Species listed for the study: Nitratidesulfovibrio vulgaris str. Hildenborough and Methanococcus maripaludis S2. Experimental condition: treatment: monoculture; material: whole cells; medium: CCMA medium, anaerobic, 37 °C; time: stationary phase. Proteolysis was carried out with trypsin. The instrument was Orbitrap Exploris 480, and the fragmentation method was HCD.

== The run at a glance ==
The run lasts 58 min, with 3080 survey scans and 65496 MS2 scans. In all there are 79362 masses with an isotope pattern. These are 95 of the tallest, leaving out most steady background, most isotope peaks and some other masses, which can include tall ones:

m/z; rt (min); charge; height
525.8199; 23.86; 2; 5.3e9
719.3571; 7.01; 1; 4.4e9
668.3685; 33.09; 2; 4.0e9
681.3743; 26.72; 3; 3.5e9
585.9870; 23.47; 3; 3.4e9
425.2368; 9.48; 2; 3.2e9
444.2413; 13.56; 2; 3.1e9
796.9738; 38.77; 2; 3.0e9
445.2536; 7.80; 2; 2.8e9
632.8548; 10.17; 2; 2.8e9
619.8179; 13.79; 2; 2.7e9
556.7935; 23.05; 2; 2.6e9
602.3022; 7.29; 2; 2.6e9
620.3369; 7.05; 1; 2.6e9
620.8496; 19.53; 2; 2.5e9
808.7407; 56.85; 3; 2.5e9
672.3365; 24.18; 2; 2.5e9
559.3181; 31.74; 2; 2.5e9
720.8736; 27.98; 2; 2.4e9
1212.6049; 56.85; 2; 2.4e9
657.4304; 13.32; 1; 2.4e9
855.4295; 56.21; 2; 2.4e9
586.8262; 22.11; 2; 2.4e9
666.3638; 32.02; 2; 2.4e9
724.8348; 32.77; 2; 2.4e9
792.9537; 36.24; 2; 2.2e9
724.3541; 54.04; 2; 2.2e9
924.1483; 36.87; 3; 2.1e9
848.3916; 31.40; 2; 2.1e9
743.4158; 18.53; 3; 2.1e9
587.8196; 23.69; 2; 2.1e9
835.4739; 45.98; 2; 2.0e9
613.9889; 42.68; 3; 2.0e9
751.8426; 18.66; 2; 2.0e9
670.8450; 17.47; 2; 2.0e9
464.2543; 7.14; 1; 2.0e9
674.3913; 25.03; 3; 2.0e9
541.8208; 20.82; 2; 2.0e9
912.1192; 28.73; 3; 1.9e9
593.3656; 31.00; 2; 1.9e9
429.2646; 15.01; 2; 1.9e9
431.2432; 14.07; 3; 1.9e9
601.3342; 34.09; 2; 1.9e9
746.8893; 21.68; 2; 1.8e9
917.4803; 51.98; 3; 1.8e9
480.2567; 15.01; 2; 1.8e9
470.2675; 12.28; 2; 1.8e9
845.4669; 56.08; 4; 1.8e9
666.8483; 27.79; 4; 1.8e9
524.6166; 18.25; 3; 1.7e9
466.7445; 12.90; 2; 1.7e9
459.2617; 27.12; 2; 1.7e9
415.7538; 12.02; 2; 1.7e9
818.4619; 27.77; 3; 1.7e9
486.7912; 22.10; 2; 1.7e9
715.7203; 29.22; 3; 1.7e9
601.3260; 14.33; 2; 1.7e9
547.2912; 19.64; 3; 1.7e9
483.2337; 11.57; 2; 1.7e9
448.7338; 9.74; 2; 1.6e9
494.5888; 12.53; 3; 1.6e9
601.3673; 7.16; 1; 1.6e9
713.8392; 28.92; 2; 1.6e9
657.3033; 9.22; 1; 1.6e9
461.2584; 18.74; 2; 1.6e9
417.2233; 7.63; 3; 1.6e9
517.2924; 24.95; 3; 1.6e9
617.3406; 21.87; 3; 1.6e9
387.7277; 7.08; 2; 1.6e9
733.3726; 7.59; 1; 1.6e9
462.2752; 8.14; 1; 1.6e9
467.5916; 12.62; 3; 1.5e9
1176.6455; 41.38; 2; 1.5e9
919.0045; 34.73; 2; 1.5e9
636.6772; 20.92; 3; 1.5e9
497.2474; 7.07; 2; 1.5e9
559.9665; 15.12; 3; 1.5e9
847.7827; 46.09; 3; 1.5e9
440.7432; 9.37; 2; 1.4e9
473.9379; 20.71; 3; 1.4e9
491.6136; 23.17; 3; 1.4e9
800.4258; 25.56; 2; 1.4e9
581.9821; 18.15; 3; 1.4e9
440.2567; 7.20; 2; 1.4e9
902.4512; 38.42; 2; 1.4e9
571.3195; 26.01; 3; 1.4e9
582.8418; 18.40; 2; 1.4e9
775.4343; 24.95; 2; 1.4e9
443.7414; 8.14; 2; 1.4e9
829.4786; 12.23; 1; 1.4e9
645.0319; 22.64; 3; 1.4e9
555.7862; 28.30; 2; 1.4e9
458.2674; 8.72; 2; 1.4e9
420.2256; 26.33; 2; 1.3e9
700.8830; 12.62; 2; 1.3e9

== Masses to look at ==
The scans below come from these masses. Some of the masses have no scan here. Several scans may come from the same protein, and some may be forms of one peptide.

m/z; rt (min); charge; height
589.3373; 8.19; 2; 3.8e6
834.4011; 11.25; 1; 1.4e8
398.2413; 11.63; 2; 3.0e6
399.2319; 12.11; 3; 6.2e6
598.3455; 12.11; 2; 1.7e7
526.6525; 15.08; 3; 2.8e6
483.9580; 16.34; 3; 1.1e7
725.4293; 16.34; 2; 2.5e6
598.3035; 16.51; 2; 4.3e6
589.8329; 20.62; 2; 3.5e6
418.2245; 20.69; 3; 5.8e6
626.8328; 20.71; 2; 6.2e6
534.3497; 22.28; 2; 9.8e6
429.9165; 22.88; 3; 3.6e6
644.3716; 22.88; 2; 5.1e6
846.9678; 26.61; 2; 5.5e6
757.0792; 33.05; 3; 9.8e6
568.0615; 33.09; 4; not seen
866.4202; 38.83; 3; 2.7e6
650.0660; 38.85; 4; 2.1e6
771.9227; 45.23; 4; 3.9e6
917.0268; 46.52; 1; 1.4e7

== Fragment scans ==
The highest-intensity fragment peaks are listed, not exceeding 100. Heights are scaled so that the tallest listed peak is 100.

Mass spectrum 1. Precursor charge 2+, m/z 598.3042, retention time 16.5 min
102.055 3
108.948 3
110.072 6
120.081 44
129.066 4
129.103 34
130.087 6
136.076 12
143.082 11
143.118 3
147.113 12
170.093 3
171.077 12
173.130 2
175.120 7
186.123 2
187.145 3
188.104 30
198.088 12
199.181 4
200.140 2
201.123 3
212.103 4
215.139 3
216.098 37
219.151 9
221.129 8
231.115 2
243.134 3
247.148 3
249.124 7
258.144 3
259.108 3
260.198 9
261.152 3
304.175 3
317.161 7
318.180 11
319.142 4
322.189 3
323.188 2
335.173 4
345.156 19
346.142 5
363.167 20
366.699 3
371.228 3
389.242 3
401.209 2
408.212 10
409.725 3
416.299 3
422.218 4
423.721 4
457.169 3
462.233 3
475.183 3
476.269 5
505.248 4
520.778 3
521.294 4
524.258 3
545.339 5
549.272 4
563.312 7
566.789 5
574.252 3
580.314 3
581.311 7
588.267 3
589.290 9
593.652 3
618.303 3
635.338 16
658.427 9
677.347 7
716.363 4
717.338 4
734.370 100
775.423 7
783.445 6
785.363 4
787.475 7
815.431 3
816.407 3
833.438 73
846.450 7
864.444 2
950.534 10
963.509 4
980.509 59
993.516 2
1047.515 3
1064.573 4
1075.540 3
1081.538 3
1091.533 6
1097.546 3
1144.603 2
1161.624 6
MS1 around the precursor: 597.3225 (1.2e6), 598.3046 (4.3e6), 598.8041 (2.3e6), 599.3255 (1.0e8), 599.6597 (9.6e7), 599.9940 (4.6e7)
Best candidate: NTFVGNSSEIK (confidence 99%)
Ion assignments:
102.055  immonium E
120.081  immonium F
129.103  y1-H2O
130.087  y1-NH3
147.113  y1
188.104  a2
198.088  b2-H2O
215.139  internal EI-CO
216.098  b2
221.129  internal TF-CO
231.115  internal TF-H2O
243.134  internal EI
249.124  internal TF
260.198  y2
335.173  a3
345.156  b3-H2O
346.142  b3-NH3
363.167  b3
371.228  y3-H2O
389.242  y3
408.212  y8-H2O^2
462.233  b4
476.269  y4
563.312  y5
589.290  p-H2O^2
677.347  y6
716.363  y7-H2O
717.338  y7-NH3
734.370  y7
815.431  y8-H2O
816.407  y8-NH3
833.438  y8
980.509  y9

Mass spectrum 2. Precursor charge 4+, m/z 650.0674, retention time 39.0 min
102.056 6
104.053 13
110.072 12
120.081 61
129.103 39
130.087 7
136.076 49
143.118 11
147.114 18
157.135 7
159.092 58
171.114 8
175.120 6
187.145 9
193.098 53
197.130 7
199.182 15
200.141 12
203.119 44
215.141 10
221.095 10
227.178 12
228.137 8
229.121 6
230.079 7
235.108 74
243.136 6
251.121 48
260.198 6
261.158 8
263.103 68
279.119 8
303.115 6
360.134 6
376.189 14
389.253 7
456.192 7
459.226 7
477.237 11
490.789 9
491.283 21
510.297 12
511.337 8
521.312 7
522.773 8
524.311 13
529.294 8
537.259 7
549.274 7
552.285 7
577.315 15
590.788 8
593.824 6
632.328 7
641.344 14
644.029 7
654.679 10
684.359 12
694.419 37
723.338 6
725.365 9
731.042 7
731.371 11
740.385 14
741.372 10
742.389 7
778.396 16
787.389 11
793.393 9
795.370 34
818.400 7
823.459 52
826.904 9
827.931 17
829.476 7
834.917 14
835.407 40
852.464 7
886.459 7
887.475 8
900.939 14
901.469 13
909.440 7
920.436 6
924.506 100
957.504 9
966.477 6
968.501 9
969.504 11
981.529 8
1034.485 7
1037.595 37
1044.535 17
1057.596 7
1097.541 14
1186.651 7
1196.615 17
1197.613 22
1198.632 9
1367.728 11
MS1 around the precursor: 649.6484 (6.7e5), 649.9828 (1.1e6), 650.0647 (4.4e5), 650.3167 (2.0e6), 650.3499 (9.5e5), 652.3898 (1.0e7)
Best candidate: GYWNDIGHPWDVLSANNHFLNK (confidence 90%)
Ion assignments:
110.072  immonium H
120.081  immonium F
129.103  y1-H2O
130.087  y1-NH3
136.076  immonium Y
147.114  y1
159.092  immonium W
193.098  a2
221.095  b2
261.158  y2
521.312  y4
522.773  y9^2
552.285  y14^3
641.344  y5-NH3
654.679  y17^3
731.042  y19^3
731.371  y19^3 iso1
827.931  y14^2
886.459  y7
957.504  y8
981.529  y17^2
1044.535  y9

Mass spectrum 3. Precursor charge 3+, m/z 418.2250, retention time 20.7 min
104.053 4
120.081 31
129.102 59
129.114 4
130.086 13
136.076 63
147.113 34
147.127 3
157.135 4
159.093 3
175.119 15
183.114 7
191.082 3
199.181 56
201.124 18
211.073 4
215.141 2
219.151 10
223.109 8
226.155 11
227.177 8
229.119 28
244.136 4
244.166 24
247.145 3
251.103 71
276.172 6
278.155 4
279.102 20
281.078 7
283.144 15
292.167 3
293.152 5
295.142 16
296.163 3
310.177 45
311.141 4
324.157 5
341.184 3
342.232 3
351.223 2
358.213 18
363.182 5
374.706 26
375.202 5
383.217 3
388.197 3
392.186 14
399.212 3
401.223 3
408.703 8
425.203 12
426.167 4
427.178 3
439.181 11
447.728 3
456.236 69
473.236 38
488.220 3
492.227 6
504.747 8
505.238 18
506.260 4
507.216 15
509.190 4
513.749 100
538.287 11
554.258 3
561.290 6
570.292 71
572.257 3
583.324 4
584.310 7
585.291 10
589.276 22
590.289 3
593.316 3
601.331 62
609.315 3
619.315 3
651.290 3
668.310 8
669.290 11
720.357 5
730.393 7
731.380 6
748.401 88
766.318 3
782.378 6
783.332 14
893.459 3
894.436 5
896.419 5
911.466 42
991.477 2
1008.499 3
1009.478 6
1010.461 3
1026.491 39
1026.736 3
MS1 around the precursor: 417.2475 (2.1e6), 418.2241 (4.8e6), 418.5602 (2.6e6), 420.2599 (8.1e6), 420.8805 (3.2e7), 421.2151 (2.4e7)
Best candidate: IIDYFKDNPK (confidence 99%)
Ion assignments:
120.081  immonium F
129.102  y1-H2O
130.086  y1-NH3
136.076  immonium Y
147.113  y1
199.181  a2
201.124  internal ID-CO
226.155  y2-H2O
227.177  b2
229.119  internal ID
244.166  y2
276.172  internal FK
283.144  internal YF-CO
292.167  y5-H2O^2
311.141  internal YF
341.184  y3-NH3
358.213  y3
374.706  y6^2
426.167  internal DYF
456.236  y7^2
473.236  y4
504.747  y8-H2O^2
505.238  y8-NH3^2
513.749  y8^2
554.258  internal DYFK
561.290  y9-H2O^2
570.292  y9^2
583.324  y5-H2O
584.310  y5-NH3
601.331  y5
730.393  y6-H2O
731.380  y6-NH3
748.401  y6
893.459  y7-H2O
894.436  y7-NH3
911.466  y7
1026.491  y8

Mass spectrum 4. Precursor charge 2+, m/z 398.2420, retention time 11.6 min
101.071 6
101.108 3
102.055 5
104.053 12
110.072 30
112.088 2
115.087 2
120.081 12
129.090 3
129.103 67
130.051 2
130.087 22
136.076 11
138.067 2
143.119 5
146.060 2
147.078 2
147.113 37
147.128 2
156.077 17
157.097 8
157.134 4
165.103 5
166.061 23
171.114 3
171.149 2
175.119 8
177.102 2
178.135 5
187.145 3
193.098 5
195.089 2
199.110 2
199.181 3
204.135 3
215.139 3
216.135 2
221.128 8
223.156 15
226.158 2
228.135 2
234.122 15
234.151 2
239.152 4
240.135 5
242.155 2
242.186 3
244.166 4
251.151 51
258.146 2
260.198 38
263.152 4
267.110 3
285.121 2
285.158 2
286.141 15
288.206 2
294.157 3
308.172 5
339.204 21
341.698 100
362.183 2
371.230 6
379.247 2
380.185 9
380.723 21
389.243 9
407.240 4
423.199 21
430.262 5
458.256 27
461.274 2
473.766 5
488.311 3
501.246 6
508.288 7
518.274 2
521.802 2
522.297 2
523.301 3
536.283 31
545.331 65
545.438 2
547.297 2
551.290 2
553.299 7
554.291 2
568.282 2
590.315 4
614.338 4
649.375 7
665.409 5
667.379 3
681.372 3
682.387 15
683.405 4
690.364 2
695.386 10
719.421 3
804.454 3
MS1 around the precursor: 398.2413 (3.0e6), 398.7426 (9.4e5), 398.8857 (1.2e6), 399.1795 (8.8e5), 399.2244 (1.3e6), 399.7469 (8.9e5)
Best candidate: LHGVELK (confidence 99%)
Ion assignments:
101.108  immonium K
102.055  immonium E
110.072  immonium H
129.103  y1-H2O
130.087  y1-NH3
147.113  y1
157.097  internal GV
195.089  internal HG
223.156  a2
242.186  y2-H2O
251.151  b2
260.198  y2
286.141  internal GVE
294.157  internal HGV
308.172  b3
341.698  y6^2
371.230  y3-H2O
379.247  a4
389.243  y3
407.240  b4
423.199  internal HGVE
488.311  y4
508.288  a5
518.274  b5-H2O
536.283  b5
545.331  y5
649.375  b6
682.387  y6

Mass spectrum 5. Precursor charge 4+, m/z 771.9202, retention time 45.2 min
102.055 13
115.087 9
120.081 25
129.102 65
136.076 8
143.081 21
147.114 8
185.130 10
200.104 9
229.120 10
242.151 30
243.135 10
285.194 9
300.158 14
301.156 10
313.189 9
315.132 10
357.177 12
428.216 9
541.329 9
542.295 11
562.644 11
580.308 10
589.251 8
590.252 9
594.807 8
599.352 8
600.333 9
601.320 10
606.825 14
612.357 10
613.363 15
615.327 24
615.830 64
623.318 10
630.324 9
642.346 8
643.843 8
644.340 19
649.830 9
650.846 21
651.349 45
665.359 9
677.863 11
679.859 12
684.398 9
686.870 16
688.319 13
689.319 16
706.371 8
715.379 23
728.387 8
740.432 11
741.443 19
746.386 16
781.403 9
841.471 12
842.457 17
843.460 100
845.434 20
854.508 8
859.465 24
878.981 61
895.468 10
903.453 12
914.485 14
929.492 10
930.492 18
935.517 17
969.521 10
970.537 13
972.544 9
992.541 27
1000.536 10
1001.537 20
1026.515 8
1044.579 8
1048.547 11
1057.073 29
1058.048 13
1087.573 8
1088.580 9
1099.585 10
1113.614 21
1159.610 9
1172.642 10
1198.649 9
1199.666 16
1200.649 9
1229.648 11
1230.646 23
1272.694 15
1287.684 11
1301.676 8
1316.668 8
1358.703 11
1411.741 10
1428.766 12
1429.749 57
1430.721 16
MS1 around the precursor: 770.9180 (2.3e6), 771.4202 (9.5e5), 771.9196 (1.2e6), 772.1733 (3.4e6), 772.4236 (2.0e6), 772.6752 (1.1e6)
Best candidate: LQNSVFGILENLAPSERGEIELTDALKK (confidence 90%)
Ion assignments:
102.055  immonium E
120.081  immonium F
129.102  y1-H2O
147.114  y1
242.151  b2
300.158  internal GEI
357.177  internal LEN
428.216  internal ENLA
542.295  b5
562.644  y15^3
600.333  y11-NH3^2
728.387  b7-H2O
746.386  b7
841.471  b8-H2O
842.457  b8-NH3
843.460  y15^2
859.465  b8
878.981  y16^2
935.517  y17^2
972.544  b9
992.541  y18^2
1048.547  y19-NH3^2
1057.073  y19^2
1113.614  y20^2
1198.649  y22^2
1199.666  y11-NH3

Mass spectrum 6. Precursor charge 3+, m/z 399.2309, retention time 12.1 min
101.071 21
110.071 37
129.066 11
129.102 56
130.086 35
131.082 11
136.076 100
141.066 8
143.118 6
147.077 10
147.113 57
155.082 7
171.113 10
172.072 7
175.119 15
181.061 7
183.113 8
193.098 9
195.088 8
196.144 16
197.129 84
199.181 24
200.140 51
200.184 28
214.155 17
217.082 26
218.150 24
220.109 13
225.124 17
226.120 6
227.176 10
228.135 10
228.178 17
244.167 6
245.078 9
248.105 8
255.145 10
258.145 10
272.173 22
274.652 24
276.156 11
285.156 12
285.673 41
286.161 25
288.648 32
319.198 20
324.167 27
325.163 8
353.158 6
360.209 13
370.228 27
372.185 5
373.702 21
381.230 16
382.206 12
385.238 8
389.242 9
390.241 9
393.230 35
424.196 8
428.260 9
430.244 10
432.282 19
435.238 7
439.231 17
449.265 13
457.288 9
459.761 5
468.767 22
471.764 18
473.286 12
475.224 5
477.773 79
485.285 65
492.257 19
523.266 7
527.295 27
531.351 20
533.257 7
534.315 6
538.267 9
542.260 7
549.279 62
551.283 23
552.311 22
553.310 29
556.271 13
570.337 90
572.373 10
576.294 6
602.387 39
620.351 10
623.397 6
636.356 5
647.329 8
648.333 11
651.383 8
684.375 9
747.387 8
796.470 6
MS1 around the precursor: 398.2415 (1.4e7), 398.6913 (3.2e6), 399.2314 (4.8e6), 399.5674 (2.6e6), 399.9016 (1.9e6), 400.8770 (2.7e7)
Best candidate: QLGTGHAVLTAK (confidence 99%)
Ion assignments:
101.071  a1
110.071  immonium H
129.102  y1-H2O
130.086  y1-NH3
147.113  y1
200.140  y2-H2O
214.155  a2
218.150  y2
225.124  b2-NH3
288.648  b6-H2O^2
319.198  y3
324.167  b7-H2O^2
353.158  internal GTGH
370.228  y7^2
373.702  b8-H2O^2
382.206  b4-H2O
393.230  p-H2O^3
430.244  b9-H2O^2
432.282  y4
439.231  b5-H2O
449.265  y9^2
468.767  y10-H2O^2
477.773  y10^2
531.351  y5
534.315  y11^2
576.294  b6-H2O
602.387  y6
647.329  b7-H2O
796.470  y8

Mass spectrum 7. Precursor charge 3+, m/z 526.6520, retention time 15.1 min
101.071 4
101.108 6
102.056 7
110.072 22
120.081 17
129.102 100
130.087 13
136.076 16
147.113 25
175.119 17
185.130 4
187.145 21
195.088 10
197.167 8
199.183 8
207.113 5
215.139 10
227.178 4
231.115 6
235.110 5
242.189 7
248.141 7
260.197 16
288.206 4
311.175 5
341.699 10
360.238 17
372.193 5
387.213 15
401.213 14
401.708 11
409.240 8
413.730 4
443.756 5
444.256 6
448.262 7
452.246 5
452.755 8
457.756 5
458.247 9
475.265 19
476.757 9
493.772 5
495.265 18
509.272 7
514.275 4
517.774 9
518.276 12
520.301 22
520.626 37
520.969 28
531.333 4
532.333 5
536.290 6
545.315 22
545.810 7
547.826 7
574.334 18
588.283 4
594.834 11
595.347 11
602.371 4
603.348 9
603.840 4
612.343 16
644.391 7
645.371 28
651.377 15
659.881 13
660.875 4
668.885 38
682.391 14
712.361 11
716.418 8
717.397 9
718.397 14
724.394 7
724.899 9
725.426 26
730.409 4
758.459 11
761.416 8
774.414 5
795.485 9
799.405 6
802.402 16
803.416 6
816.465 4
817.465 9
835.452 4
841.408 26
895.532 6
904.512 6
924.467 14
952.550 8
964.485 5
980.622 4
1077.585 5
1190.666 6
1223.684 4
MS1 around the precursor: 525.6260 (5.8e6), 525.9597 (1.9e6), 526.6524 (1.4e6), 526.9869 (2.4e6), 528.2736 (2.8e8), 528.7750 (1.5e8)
Against scan 4, the neutral mass is about 782.46 Da heavier. The peaks in common include that scan's y1, y2, y6 and y6^2.
Best candidate: KLIENGKLHGVELK (confidence 99%)
Ion assignments:
101.108  a1
102.056  immonium E
110.072  immonium H
129.102  y1-H2O
130.087  y1-NH3
147.113  y1
242.189  b2
260.197  y2
341.699  y6^2
547.826  y10^2
612.343  y11^2
659.881  b12^2
668.885  y12^2
682.391  y6
716.418  b13^2
725.426  y13^2
795.485  y7
1223.684  y11

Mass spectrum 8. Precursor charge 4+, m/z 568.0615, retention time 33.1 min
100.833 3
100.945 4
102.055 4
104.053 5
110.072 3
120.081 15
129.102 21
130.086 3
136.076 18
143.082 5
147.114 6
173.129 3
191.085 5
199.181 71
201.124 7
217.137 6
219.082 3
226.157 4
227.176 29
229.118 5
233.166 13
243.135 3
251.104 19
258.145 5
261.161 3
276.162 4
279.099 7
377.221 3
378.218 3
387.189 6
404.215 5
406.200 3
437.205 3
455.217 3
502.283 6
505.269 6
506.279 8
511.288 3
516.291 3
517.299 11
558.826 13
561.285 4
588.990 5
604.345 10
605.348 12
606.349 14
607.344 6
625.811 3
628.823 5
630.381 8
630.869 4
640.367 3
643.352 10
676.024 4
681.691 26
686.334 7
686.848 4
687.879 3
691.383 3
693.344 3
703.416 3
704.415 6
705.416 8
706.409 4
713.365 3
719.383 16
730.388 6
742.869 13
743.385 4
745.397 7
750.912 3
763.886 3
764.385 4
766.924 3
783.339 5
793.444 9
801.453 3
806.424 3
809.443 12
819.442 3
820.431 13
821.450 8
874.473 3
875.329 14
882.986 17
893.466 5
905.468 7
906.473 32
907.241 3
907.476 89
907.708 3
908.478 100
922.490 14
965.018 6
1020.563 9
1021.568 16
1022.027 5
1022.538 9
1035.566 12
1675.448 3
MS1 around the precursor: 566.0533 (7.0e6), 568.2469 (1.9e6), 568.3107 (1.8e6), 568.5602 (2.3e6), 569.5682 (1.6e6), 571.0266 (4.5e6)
Relative to scan 3, the neutral mass is about 1016.56 Da heavier. Shared peaks include that scan's b2 and y1. Shifted by that mass, divided by the ion's charge: scan 3's y6^2 to 882.986 (y14^2 here), y8^2 to 1022.027 (y16^2 here).
Best candidate: IIDYFKDNPKIEYILQEK (confidence 99%)
Ion assignments:
102.055  immonium E
120.081  immonium F
129.102  y1-H2O
130.086  y1-NH3
136.076  immonium Y
147.114  y1
199.181  a2
227.176  b2
258.145  y2-H2O
387.189  y3-NH3
404.215  y3
406.200  internal IEY
505.269  b4
517.299  y4
588.990  y14^3
630.381  y5
630.869  y10^2
643.352  y15^3
681.691  y16^3
687.879  y11^2
719.383  y17^3
730.388  b12-NH3^2
745.397  y12^2
793.444  y6
809.443  y13^2
820.431  b13^2
874.473  y14-NH3^2
882.986  y14^2
905.468  y7-NH3
922.490  y7
1022.027  y16^2
1035.566  y8

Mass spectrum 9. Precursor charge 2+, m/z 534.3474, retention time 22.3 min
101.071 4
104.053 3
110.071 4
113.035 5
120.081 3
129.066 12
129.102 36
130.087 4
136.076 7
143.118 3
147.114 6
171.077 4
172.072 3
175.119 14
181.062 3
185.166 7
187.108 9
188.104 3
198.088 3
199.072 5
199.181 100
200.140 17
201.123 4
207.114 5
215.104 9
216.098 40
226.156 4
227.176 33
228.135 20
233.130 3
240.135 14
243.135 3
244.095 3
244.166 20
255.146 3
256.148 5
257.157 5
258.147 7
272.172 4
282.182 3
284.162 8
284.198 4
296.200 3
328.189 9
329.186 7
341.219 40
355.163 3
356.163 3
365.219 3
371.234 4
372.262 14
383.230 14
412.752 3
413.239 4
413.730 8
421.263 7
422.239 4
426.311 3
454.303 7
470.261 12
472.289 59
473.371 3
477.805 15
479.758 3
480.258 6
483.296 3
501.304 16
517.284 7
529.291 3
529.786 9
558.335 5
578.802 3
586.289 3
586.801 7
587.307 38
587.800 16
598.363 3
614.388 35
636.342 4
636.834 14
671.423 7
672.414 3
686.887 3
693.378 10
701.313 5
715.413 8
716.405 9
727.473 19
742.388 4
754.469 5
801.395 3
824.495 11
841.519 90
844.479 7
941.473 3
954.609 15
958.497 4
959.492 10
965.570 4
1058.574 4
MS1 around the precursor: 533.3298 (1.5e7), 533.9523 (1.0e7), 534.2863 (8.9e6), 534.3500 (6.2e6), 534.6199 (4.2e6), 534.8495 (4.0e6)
Best candidate: IINLLEKPK (confidence 99%)
Ion assignments:
129.102  y1-H2O
130.087  y1-NH3
147.114  y1
199.181  a2
200.140  internal IN-CO
226.156  y2-H2O
227.176  b2
228.135  internal IN
240.135  internal EK-H2O
243.135  internal LE
244.166  y2
258.147  internal EK
341.219  b3
372.262  y3
412.752  y7-NH3^2
421.263  y7^2
426.311  a4
454.303  b4
470.261  internal NLLE
477.805  y8^2
483.296  y4-H2O
501.304  y4
614.388  y5
727.473  y6
824.495  y7-NH3
841.519  y7
954.609  y8
Likely also present: TNLVDVDQKDPLSR, charge 3, m/z 533.95; its peaks: y1 175.119, b2 216.098, b3 329.186, y4 472.289, y6 715.413, y8 958.497

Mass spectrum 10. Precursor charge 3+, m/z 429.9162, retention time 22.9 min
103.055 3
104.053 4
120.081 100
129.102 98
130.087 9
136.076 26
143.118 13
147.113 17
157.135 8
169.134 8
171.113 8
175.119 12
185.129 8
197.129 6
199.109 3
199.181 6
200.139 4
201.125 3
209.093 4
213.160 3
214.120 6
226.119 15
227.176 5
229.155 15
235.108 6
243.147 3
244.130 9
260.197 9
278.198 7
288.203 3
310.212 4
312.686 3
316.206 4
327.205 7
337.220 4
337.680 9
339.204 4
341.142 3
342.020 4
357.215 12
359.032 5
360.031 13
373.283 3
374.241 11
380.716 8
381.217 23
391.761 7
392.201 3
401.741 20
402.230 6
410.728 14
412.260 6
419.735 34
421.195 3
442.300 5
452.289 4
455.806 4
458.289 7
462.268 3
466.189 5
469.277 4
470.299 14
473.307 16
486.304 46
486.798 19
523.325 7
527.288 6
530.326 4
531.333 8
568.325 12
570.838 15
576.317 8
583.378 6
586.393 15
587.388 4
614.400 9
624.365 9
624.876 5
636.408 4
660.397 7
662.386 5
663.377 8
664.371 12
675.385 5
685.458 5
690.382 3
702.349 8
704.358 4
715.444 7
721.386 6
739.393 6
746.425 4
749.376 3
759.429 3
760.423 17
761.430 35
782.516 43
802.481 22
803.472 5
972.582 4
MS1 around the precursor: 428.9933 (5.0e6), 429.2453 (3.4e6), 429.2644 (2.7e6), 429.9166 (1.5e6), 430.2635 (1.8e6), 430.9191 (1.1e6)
Best candidate: FDDKPVIVNIK (confidence 99%)
Ion assignments:
120.081  immonium F
129.102  y1-H2O
130.087  y1-NH3
147.113  y1
235.108  a2
260.197  y2
310.212  internal PVI
327.205  internal IVN
357.215  y3-NH3
374.241  y3
391.761  y7^2
455.806  y8^2
473.307  y4
523.325  internal PVIVN
570.838  y10^2
586.393  y5
636.408  internal PVIVNI
685.458  y6
702.349  b6
782.516  y7
Likely also present: LDKIIYGISTKPTIR, charge 4, m/z 430.26; its peaks: y1 175.119, y2 288.203, b4 470.299, y4 486.304, b5 583.378, y5 614.400, y6 715.444, y7 802.481, b7 803.472, y9 972.582

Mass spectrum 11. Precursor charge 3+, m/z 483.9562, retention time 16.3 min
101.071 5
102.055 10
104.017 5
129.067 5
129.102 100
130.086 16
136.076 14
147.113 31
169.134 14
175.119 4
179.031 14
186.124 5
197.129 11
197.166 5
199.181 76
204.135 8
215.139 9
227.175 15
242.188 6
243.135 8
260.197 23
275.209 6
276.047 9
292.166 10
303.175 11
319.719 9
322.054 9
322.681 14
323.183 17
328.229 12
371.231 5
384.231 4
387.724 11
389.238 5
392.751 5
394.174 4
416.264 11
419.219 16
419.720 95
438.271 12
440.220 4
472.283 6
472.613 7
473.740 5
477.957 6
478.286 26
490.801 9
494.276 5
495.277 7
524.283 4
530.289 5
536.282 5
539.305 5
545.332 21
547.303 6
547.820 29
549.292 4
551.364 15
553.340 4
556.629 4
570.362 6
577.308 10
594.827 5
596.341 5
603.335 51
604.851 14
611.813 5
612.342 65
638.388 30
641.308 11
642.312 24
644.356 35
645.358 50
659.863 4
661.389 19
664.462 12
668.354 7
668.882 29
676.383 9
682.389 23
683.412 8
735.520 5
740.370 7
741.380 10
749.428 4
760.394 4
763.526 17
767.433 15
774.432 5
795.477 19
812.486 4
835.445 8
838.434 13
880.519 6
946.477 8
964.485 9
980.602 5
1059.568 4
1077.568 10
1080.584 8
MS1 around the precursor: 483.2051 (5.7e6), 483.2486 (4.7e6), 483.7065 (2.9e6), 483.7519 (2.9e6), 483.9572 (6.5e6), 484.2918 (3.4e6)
Relative to scan 7, this peptide measures about 128.09 Da lighter. The peaks in common include scan 7's y1, y2, y6, y7, y10^2, y11^2 and y12^2.
Best candidate: LIENGKLHGVELK (confidence 99%)
Ion assignments:
102.055  immonium E
129.102  y1-H2O
130.086  y1-NH3
147.113  y1
199.181  a2
227.175  b2
242.188  y2-H2O
260.197  y2
371.231  y3-H2O
389.238  y3
490.801  y9^2
539.305  y10-NH3^2
545.332  y5
547.820  y10^2
603.335  y11-H2O^2
612.342  y11^2
668.882  y12^2
682.389  y6
795.477  y7

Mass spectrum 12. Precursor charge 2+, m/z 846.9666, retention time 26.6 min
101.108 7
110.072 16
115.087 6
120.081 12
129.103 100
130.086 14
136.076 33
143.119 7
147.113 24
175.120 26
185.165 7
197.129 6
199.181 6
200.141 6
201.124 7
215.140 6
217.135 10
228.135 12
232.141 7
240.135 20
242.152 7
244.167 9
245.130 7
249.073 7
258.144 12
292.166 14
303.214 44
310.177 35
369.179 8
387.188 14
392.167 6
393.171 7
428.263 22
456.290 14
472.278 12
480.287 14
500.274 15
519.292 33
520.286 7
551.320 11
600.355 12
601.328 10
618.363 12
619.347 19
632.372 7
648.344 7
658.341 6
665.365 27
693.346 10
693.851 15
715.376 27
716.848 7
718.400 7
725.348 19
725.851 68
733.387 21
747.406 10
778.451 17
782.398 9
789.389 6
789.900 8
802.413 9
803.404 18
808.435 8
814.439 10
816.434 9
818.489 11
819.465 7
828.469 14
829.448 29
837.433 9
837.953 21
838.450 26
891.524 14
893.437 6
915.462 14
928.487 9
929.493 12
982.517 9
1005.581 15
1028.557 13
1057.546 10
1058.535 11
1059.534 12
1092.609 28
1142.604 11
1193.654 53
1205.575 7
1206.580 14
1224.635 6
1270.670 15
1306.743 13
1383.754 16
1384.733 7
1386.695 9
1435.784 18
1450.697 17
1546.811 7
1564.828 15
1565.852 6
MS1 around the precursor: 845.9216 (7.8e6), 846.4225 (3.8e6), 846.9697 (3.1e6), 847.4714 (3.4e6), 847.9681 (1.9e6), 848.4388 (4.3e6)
Best candidate: KEEITSNLINAGIYK (confidence 99%)
Ion assignments:
101.108  a1
129.103  y1-H2O
130.086  y1-NH3
136.076  immonium Y
147.113  y1
240.135  b2-H2O
258.144  b2
292.166  y2-H2O
310.177  y2
369.179  b3-H2O
387.188  b3
472.278  a4
480.287  y4
500.274  b4
551.320  y5
601.328  b5
648.344  y6-NH3
665.365  y6
718.400  y13^2
778.451  y7
837.953  p-H2O^2
838.450  p-NH3^2
891.524  y8
1005.581  y9
1028.557  b9
1092.609  y10
1142.604  b10
1193.654  y11
1270.670  b12
1306.743  y12
1383.754  b13
1435.784  y13
1546.811  b14
1564.828  y14
Likely also present: GAIPFM[Oxidation]ENVGTEPVGR, charge 2, m/z 845.42; its peaks: y1 175.120, y2 232.141, b3 242.152, y4 428.263, y7 715.376, y9 928.487

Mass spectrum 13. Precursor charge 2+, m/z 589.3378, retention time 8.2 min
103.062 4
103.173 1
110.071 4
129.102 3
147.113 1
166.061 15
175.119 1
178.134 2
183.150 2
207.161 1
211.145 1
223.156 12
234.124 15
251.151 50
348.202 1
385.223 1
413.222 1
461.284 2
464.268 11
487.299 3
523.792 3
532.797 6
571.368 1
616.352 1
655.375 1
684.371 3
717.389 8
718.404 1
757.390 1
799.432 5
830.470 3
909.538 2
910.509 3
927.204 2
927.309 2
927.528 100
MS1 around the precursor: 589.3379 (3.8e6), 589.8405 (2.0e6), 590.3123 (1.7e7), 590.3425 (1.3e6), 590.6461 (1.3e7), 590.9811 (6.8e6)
Best candidate: LHPITESRPK (confidence 99%)
Ion assignments:
110.071  immonium H
129.102  y1-H2O
147.113  y1
183.150  internal PI-CO
211.145  internal PI
223.156  a2
251.151  b2
348.202  b3
461.284  b4
464.268  y8^2
487.299  y4
523.792  y9-H2O^2
532.797  y9^2
684.371  internal PITESR
717.389  y6
830.470  y7
910.509  y8-NH3
927.528  y8

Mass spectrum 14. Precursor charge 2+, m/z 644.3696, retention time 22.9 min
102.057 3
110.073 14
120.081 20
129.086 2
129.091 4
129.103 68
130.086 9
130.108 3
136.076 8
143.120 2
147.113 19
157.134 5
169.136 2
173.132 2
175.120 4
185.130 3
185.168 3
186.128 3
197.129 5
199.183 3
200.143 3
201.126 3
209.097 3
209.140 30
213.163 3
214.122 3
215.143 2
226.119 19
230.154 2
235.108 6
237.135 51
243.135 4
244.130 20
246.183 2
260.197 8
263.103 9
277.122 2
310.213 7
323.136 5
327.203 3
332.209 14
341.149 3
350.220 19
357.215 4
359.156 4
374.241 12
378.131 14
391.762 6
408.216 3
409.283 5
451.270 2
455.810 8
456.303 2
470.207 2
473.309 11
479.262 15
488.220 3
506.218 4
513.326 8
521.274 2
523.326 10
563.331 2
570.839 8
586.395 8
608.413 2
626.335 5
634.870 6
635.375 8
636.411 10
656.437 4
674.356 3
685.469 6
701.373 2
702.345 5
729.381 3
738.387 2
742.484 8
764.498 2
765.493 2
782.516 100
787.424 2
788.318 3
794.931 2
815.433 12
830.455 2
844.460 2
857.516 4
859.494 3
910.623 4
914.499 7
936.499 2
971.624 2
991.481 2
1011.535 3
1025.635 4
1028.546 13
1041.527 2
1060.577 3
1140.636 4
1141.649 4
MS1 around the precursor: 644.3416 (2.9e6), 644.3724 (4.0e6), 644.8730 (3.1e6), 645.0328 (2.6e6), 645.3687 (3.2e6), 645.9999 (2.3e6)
The same neutral mass as scan 10, at another charge and at about the same time. The peaks in common include scan 10's y3, y4, y5, y6, y7, y7^2, y8^2 and y10^2.
Best candidate: FDDKPVIVNIK (confidence 99%)
Ion assignments:
120.081  immonium F
129.103  y1-H2O
130.086  y1-NH3
130.108  y1-H2O iso1
147.113  y1
197.129  internal PV
235.108  a2
244.130  internal DK
260.197  y2
263.103  b2
310.213  internal PVI
327.203  internal IVN
357.215  y3-NH3
359.156  internal DDK
374.241  y3
378.131  b3
391.762  y7^2
408.216  b7^2
409.283  internal PVIV
455.810  y8^2
473.309  y4
488.220  b4-H2O
513.326  y9^2
523.326  internal PVIVN
570.839  y10^2
586.395  y5
636.411  internal PVIVNI
674.356  a6
685.469  y6
702.345  b6
765.493  y7-NH3
782.516  y7
815.433  b7
914.499  b8
1025.635  y9
1028.546  b9

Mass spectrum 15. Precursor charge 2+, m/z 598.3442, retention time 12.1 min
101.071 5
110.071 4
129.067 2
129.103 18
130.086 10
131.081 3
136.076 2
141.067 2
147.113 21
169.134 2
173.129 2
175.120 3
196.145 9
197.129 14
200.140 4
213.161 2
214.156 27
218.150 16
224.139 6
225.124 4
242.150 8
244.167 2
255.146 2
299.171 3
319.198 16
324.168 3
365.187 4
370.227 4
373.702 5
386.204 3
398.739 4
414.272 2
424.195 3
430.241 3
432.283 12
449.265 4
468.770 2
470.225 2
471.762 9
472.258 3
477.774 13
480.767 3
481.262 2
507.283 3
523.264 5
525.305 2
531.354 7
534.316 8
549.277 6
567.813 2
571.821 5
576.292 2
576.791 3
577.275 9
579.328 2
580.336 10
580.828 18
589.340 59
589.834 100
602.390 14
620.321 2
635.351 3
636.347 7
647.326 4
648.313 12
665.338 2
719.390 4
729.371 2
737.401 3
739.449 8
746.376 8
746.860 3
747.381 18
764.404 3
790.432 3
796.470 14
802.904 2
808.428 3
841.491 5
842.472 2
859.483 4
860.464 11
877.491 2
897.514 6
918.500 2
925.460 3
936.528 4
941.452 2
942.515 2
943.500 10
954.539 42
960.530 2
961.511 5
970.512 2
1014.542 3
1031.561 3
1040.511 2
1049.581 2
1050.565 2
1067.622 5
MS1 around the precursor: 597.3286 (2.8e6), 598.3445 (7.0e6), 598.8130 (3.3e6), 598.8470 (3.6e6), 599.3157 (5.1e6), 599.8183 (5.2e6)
Same neutral mass as scan 6, in a different charge state and at about the same time. Shared peaks include that scan's y4, y5, y6, y7^2, y8, y9^2, y10^2 and y11^2.
Best candidate: QLGTGHAVLTAK (confidence 99%)
Ion assignments:
101.071  a1
110.071  immonium H
129.103  y1-H2O
130.086  y1-NH3
147.113  y1
200.140  y2-H2O
213.161  internal VL
214.156  a2
218.150  y2
224.139  b2-H2O
225.124  b2-NH3
242.150  b2
299.171  b3
319.198  y3
324.168  b7-H2O^2
370.227  y7^2
373.702  b8-H2O^2
398.739  y8^2
414.272  y4-H2O
430.241  b9-H2O^2
432.283  y4
449.265  y9^2
468.770  y10-H2O^2
477.774  y10^2
480.767  b10-H2O^2
481.262  b10-NH3^2
525.305  y11-H2O^2
531.354  y5
534.316  y11^2
576.292  b6-H2O
577.275  b6-NH3
589.340  p-H2O^2
589.834  p-NH3^2
602.390  y6
647.326  b7-H2O
648.313  b7-NH3
665.338  b7
739.449  y7
747.381  b8-NH3
764.404  b8
796.470  y8
859.483  b9-H2O
860.464  b9-NH3
877.491  b9
897.514  y9
936.528  y10-H2O
954.539  y10
960.530  b10-H2O
961.511  b10-NH3
1031.561  b11-H2O
1049.581  b11
1067.622  y11

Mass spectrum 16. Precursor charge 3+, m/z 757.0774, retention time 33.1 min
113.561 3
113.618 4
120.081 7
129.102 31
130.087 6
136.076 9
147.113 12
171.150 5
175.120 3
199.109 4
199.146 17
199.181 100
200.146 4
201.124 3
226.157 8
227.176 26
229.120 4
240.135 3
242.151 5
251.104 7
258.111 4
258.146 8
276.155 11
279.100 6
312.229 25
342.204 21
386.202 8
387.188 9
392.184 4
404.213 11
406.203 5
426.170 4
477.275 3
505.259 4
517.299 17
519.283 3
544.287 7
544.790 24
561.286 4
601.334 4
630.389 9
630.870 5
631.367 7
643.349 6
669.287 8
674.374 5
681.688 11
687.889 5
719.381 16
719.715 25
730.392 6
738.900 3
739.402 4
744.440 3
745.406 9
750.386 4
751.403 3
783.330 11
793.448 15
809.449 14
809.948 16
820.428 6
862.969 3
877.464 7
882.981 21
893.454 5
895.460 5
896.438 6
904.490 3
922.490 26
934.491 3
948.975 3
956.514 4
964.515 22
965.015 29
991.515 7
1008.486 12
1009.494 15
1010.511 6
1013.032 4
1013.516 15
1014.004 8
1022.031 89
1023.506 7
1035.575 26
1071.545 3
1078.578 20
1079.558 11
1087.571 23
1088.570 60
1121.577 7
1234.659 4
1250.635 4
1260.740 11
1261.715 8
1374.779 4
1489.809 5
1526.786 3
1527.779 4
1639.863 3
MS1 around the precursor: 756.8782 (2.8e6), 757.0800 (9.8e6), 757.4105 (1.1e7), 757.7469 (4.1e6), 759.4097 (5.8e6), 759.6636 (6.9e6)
The same neutral mass as scan 8, in a different charge state and at about the same time. The peaks in common include that scan's y11^2, y12^2, y13^2, y14^2, y15^3, y16^2, y16^3 and y17^3.
Best candidate: IIDYFKDNPKIEYILQEK (confidence 99%)
Ion assignments:
120.081  immonium F
129.102  y1-H2O
130.087  y1-NH3
136.076  immonium Y
147.113  y1
199.181  a2
201.124  internal ID-CO
226.157  internal PK
227.176  b2
229.120  internal ID
242.151  internal LQ
251.104  internal DY-CO
258.111  internal QE
258.146  y2-H2O
276.155  y2
279.100  internal DY
342.204  b3
386.202  y3-H2O
387.188  y3-NH3
392.184  internal IDY
404.213  y3
426.170  internal DYF
477.275  a4
505.259  b4
517.299  y4
519.283  internal IEYI
630.389  y5
630.870  y10^2
631.367  y10^2 iso1
643.349  y15^3
674.374  b11^2
681.688  y16^3
687.889  y11^2
719.381  y17^3
719.715  y17^3 iso1
738.900  b12^2
739.402  b12^2 iso1
745.406  y12^2
751.403  p-NH3^3
793.448  y6
809.449  y13^2
809.948  y13^2 iso1
820.428  b13^2
882.981  y14^2
895.460  b7
904.490  y7-H2O
922.490  y7
964.515  y15^2
965.015  y15^2 iso1
1009.494  b8
1013.032  y16-H2O^2
1013.516  y16-NH3^2
1022.031  y16^2
1035.575  y8
1078.578  y17^2
1234.659  b10
1260.740  y10
1374.779  y11
1489.809  y12
1639.863  b13

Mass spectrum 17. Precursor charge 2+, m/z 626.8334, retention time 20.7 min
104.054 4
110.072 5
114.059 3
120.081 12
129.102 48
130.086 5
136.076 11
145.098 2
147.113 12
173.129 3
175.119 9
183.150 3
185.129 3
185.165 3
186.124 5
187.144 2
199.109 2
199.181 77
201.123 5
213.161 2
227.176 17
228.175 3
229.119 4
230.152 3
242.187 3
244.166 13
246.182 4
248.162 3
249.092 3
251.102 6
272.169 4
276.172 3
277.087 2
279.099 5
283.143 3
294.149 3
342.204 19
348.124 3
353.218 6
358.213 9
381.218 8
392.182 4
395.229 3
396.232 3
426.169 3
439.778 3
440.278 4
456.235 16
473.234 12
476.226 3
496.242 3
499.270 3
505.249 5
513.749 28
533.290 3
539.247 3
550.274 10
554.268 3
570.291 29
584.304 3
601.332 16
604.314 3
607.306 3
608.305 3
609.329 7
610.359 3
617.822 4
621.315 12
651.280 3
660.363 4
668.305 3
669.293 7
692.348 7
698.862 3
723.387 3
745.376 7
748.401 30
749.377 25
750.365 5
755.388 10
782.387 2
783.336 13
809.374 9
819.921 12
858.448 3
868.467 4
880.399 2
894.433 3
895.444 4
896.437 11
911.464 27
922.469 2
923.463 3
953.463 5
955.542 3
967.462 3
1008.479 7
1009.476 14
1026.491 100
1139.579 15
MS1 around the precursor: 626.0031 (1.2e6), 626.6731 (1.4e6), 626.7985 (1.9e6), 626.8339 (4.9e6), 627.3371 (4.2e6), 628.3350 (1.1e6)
Same neutral mass as scan 3, at another charge and at about the same time. Shared peaks include that scan's y4, y5, y6, y7, y7^2, y8, y8^2 and y9^2.
Best candidate: IIDYFKDNPK (confidence 99%)
Ion assignments:
120.081  immonium F
129.102  y1-H2O
130.086  y1-NH3
136.076  immonium Y
147.113  y1
199.181  a2
201.123  internal ID-CO
227.176  b2
229.119  internal ID
244.166  y2
251.102  internal DY-CO
276.172  internal FK
279.099  internal DY
342.204  b3
358.213  y3
392.182  internal IDY
426.169  internal DYF
456.235  y7^2
473.234  y4
505.249  b8^2
513.749  y8^2
539.247  internal IDYF
570.291  y9^2
584.304  y5-NH3
601.332  y5
748.401  y6
894.433  y7-NH3
911.464  y7
1008.479  y8-H2O
1026.491  y8
1139.579  y9

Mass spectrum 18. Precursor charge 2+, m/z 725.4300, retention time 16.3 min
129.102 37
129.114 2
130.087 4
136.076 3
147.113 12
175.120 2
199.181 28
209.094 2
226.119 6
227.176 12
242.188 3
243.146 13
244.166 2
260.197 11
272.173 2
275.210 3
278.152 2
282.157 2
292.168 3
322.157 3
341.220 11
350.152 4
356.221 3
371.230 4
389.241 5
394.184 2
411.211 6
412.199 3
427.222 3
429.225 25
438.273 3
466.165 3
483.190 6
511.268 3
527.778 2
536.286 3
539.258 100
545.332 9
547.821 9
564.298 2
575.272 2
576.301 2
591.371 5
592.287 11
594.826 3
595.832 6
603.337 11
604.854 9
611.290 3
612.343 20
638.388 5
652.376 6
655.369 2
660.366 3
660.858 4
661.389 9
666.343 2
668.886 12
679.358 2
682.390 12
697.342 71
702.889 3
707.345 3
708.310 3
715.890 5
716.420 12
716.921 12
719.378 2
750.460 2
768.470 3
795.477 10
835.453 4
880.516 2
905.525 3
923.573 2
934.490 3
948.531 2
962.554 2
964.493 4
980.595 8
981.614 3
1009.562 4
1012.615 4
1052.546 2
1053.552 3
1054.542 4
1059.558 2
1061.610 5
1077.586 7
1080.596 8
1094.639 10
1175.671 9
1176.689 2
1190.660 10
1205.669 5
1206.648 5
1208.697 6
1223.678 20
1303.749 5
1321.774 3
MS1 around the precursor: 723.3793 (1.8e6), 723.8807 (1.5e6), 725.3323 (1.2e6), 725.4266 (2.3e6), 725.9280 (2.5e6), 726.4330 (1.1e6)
The same neutral mass as scan 11, at another charge and at about the same time. The peaks in common include scan 11's y2, y3, y5, y6, y7, y10^2, y11^2 and y12^2.
Best candidate: LIENGKLHGVELK (confidence 99%)
Ion assignments:
129.102  y1-H2O
130.087  y1-NH3
147.113  y1
199.181  a2
227.176  b2
242.188  y2-H2O
260.197  y2
356.221  b3
371.230  y3-H2O
389.241  y3
545.332  y5
547.821  y10^2
595.832  b11^2
603.337  y11-H2O^2
612.343  y11^2
652.376  b12^2
660.366  y12-NH3^2
668.886  y12^2
682.390  y6
716.420  p-H2O^2
716.921  p-NH3^2
750.460  b7-H2O
768.470  b7
795.477  y7
905.525  b8
923.573  y8
962.554  b9
980.595  y9
1061.610  b10
1094.639  y10
1190.660  b11
1205.669  y11-H2O
1206.648  y11-NH3
1223.678  y11
1303.749  b12

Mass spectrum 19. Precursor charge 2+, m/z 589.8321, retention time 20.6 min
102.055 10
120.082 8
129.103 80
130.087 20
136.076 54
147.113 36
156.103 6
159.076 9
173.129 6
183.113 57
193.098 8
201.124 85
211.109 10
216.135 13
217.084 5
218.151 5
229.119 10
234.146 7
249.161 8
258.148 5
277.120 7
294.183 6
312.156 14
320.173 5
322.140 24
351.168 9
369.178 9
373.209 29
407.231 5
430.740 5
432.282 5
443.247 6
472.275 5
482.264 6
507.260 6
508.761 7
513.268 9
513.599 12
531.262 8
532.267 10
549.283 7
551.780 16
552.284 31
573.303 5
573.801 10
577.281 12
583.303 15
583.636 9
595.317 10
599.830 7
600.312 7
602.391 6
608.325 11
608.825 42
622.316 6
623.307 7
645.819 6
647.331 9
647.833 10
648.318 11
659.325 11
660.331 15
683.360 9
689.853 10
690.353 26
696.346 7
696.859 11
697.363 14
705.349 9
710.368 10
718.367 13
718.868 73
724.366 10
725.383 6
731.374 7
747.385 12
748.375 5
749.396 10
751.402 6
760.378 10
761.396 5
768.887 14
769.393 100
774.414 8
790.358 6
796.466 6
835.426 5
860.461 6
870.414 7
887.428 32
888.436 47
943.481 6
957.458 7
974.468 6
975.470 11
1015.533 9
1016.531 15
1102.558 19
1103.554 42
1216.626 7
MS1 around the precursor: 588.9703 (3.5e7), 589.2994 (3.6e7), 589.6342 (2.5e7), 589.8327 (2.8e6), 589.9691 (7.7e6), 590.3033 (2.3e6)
Against scan 6, this peptide measures about 17.02 Da lighter. Recurring here: scan 6's y1, y2, y4, y6 and y8.
Best candidate: [Gln->pyro-Glu]-QLGTGHAVLTAK (confidence 99%)
Ion assignments:
129.103  y1-H2O
130.087  y1-NH3
147.113  y1
201.124  y2-NH3
218.151  y2
430.740  b9^2
432.282  y4
549.283  a6
577.281  b6
602.391  y6
648.318  b7
747.385  b8
796.466  y8
860.461  b9
943.481  b10-H2O
1015.533  b11-NH3

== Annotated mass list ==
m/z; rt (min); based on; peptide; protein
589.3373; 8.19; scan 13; LHPITESRPK; MMP1076
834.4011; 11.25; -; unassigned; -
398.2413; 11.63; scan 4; LHGVELK; MMP1076
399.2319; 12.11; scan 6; QLGTGHAVLTAK; MMP1076 (or a close relative)
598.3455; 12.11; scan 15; QLGTGHAVLTAK; MMP1076 (or a close relative)
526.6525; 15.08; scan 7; KLIENGKLHGVELK; MMP1076
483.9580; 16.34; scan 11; LIENGKLHGVELK; MMP1076
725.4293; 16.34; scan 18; LIENGKLHGVELK; MMP1076
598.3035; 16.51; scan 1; NTFVGNSSEIK; MMP1076 (or a close relative)
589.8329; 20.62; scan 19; [Gln->pyro-Glu]-QLGTGHAVLTAK; MMP1076 (or a close relative)
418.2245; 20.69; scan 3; IIDYFKDNPK; MMP1076
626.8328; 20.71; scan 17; IIDYFKDNPK; MMP1076
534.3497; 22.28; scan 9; IINLLEKPK; MMP1076 (or a close relative)
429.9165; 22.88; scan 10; FDDKPVIVNIK; MMP1076
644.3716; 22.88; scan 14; FDDKPVIVNIK; MMP1076
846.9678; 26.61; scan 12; KEEITSNLINAGIYK; MMP1076
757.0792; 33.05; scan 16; IIDYFKDNPKIEYILQEK; MMP1076
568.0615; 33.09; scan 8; IIDYFKDNPKIEYILQEK; MMP1076
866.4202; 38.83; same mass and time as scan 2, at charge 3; GYWNDIGHPWDVLSANNHFLNK; MMP1076
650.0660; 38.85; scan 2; GYWNDIGHPWDVLSANNHFLNK; MMP1076
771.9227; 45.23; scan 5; LQNSVFGILENLAPSERGEIELTDALKK; MMP1076
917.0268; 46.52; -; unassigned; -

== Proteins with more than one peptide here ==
- Scans 1, 2, 3, 4, 5, 6, 7, 8, 9, 10, 11, 12, 13, 14, 15, 16, 17, 18 and 19: 13 peptides of Bifunctional protein GlmU (MMP1076, Q6LYB5). These scans cover residues 14-23, 59-88, 140-226, 286-296 and 334-344 of its 411 residues. 3 of the peptides could also come from a close relative.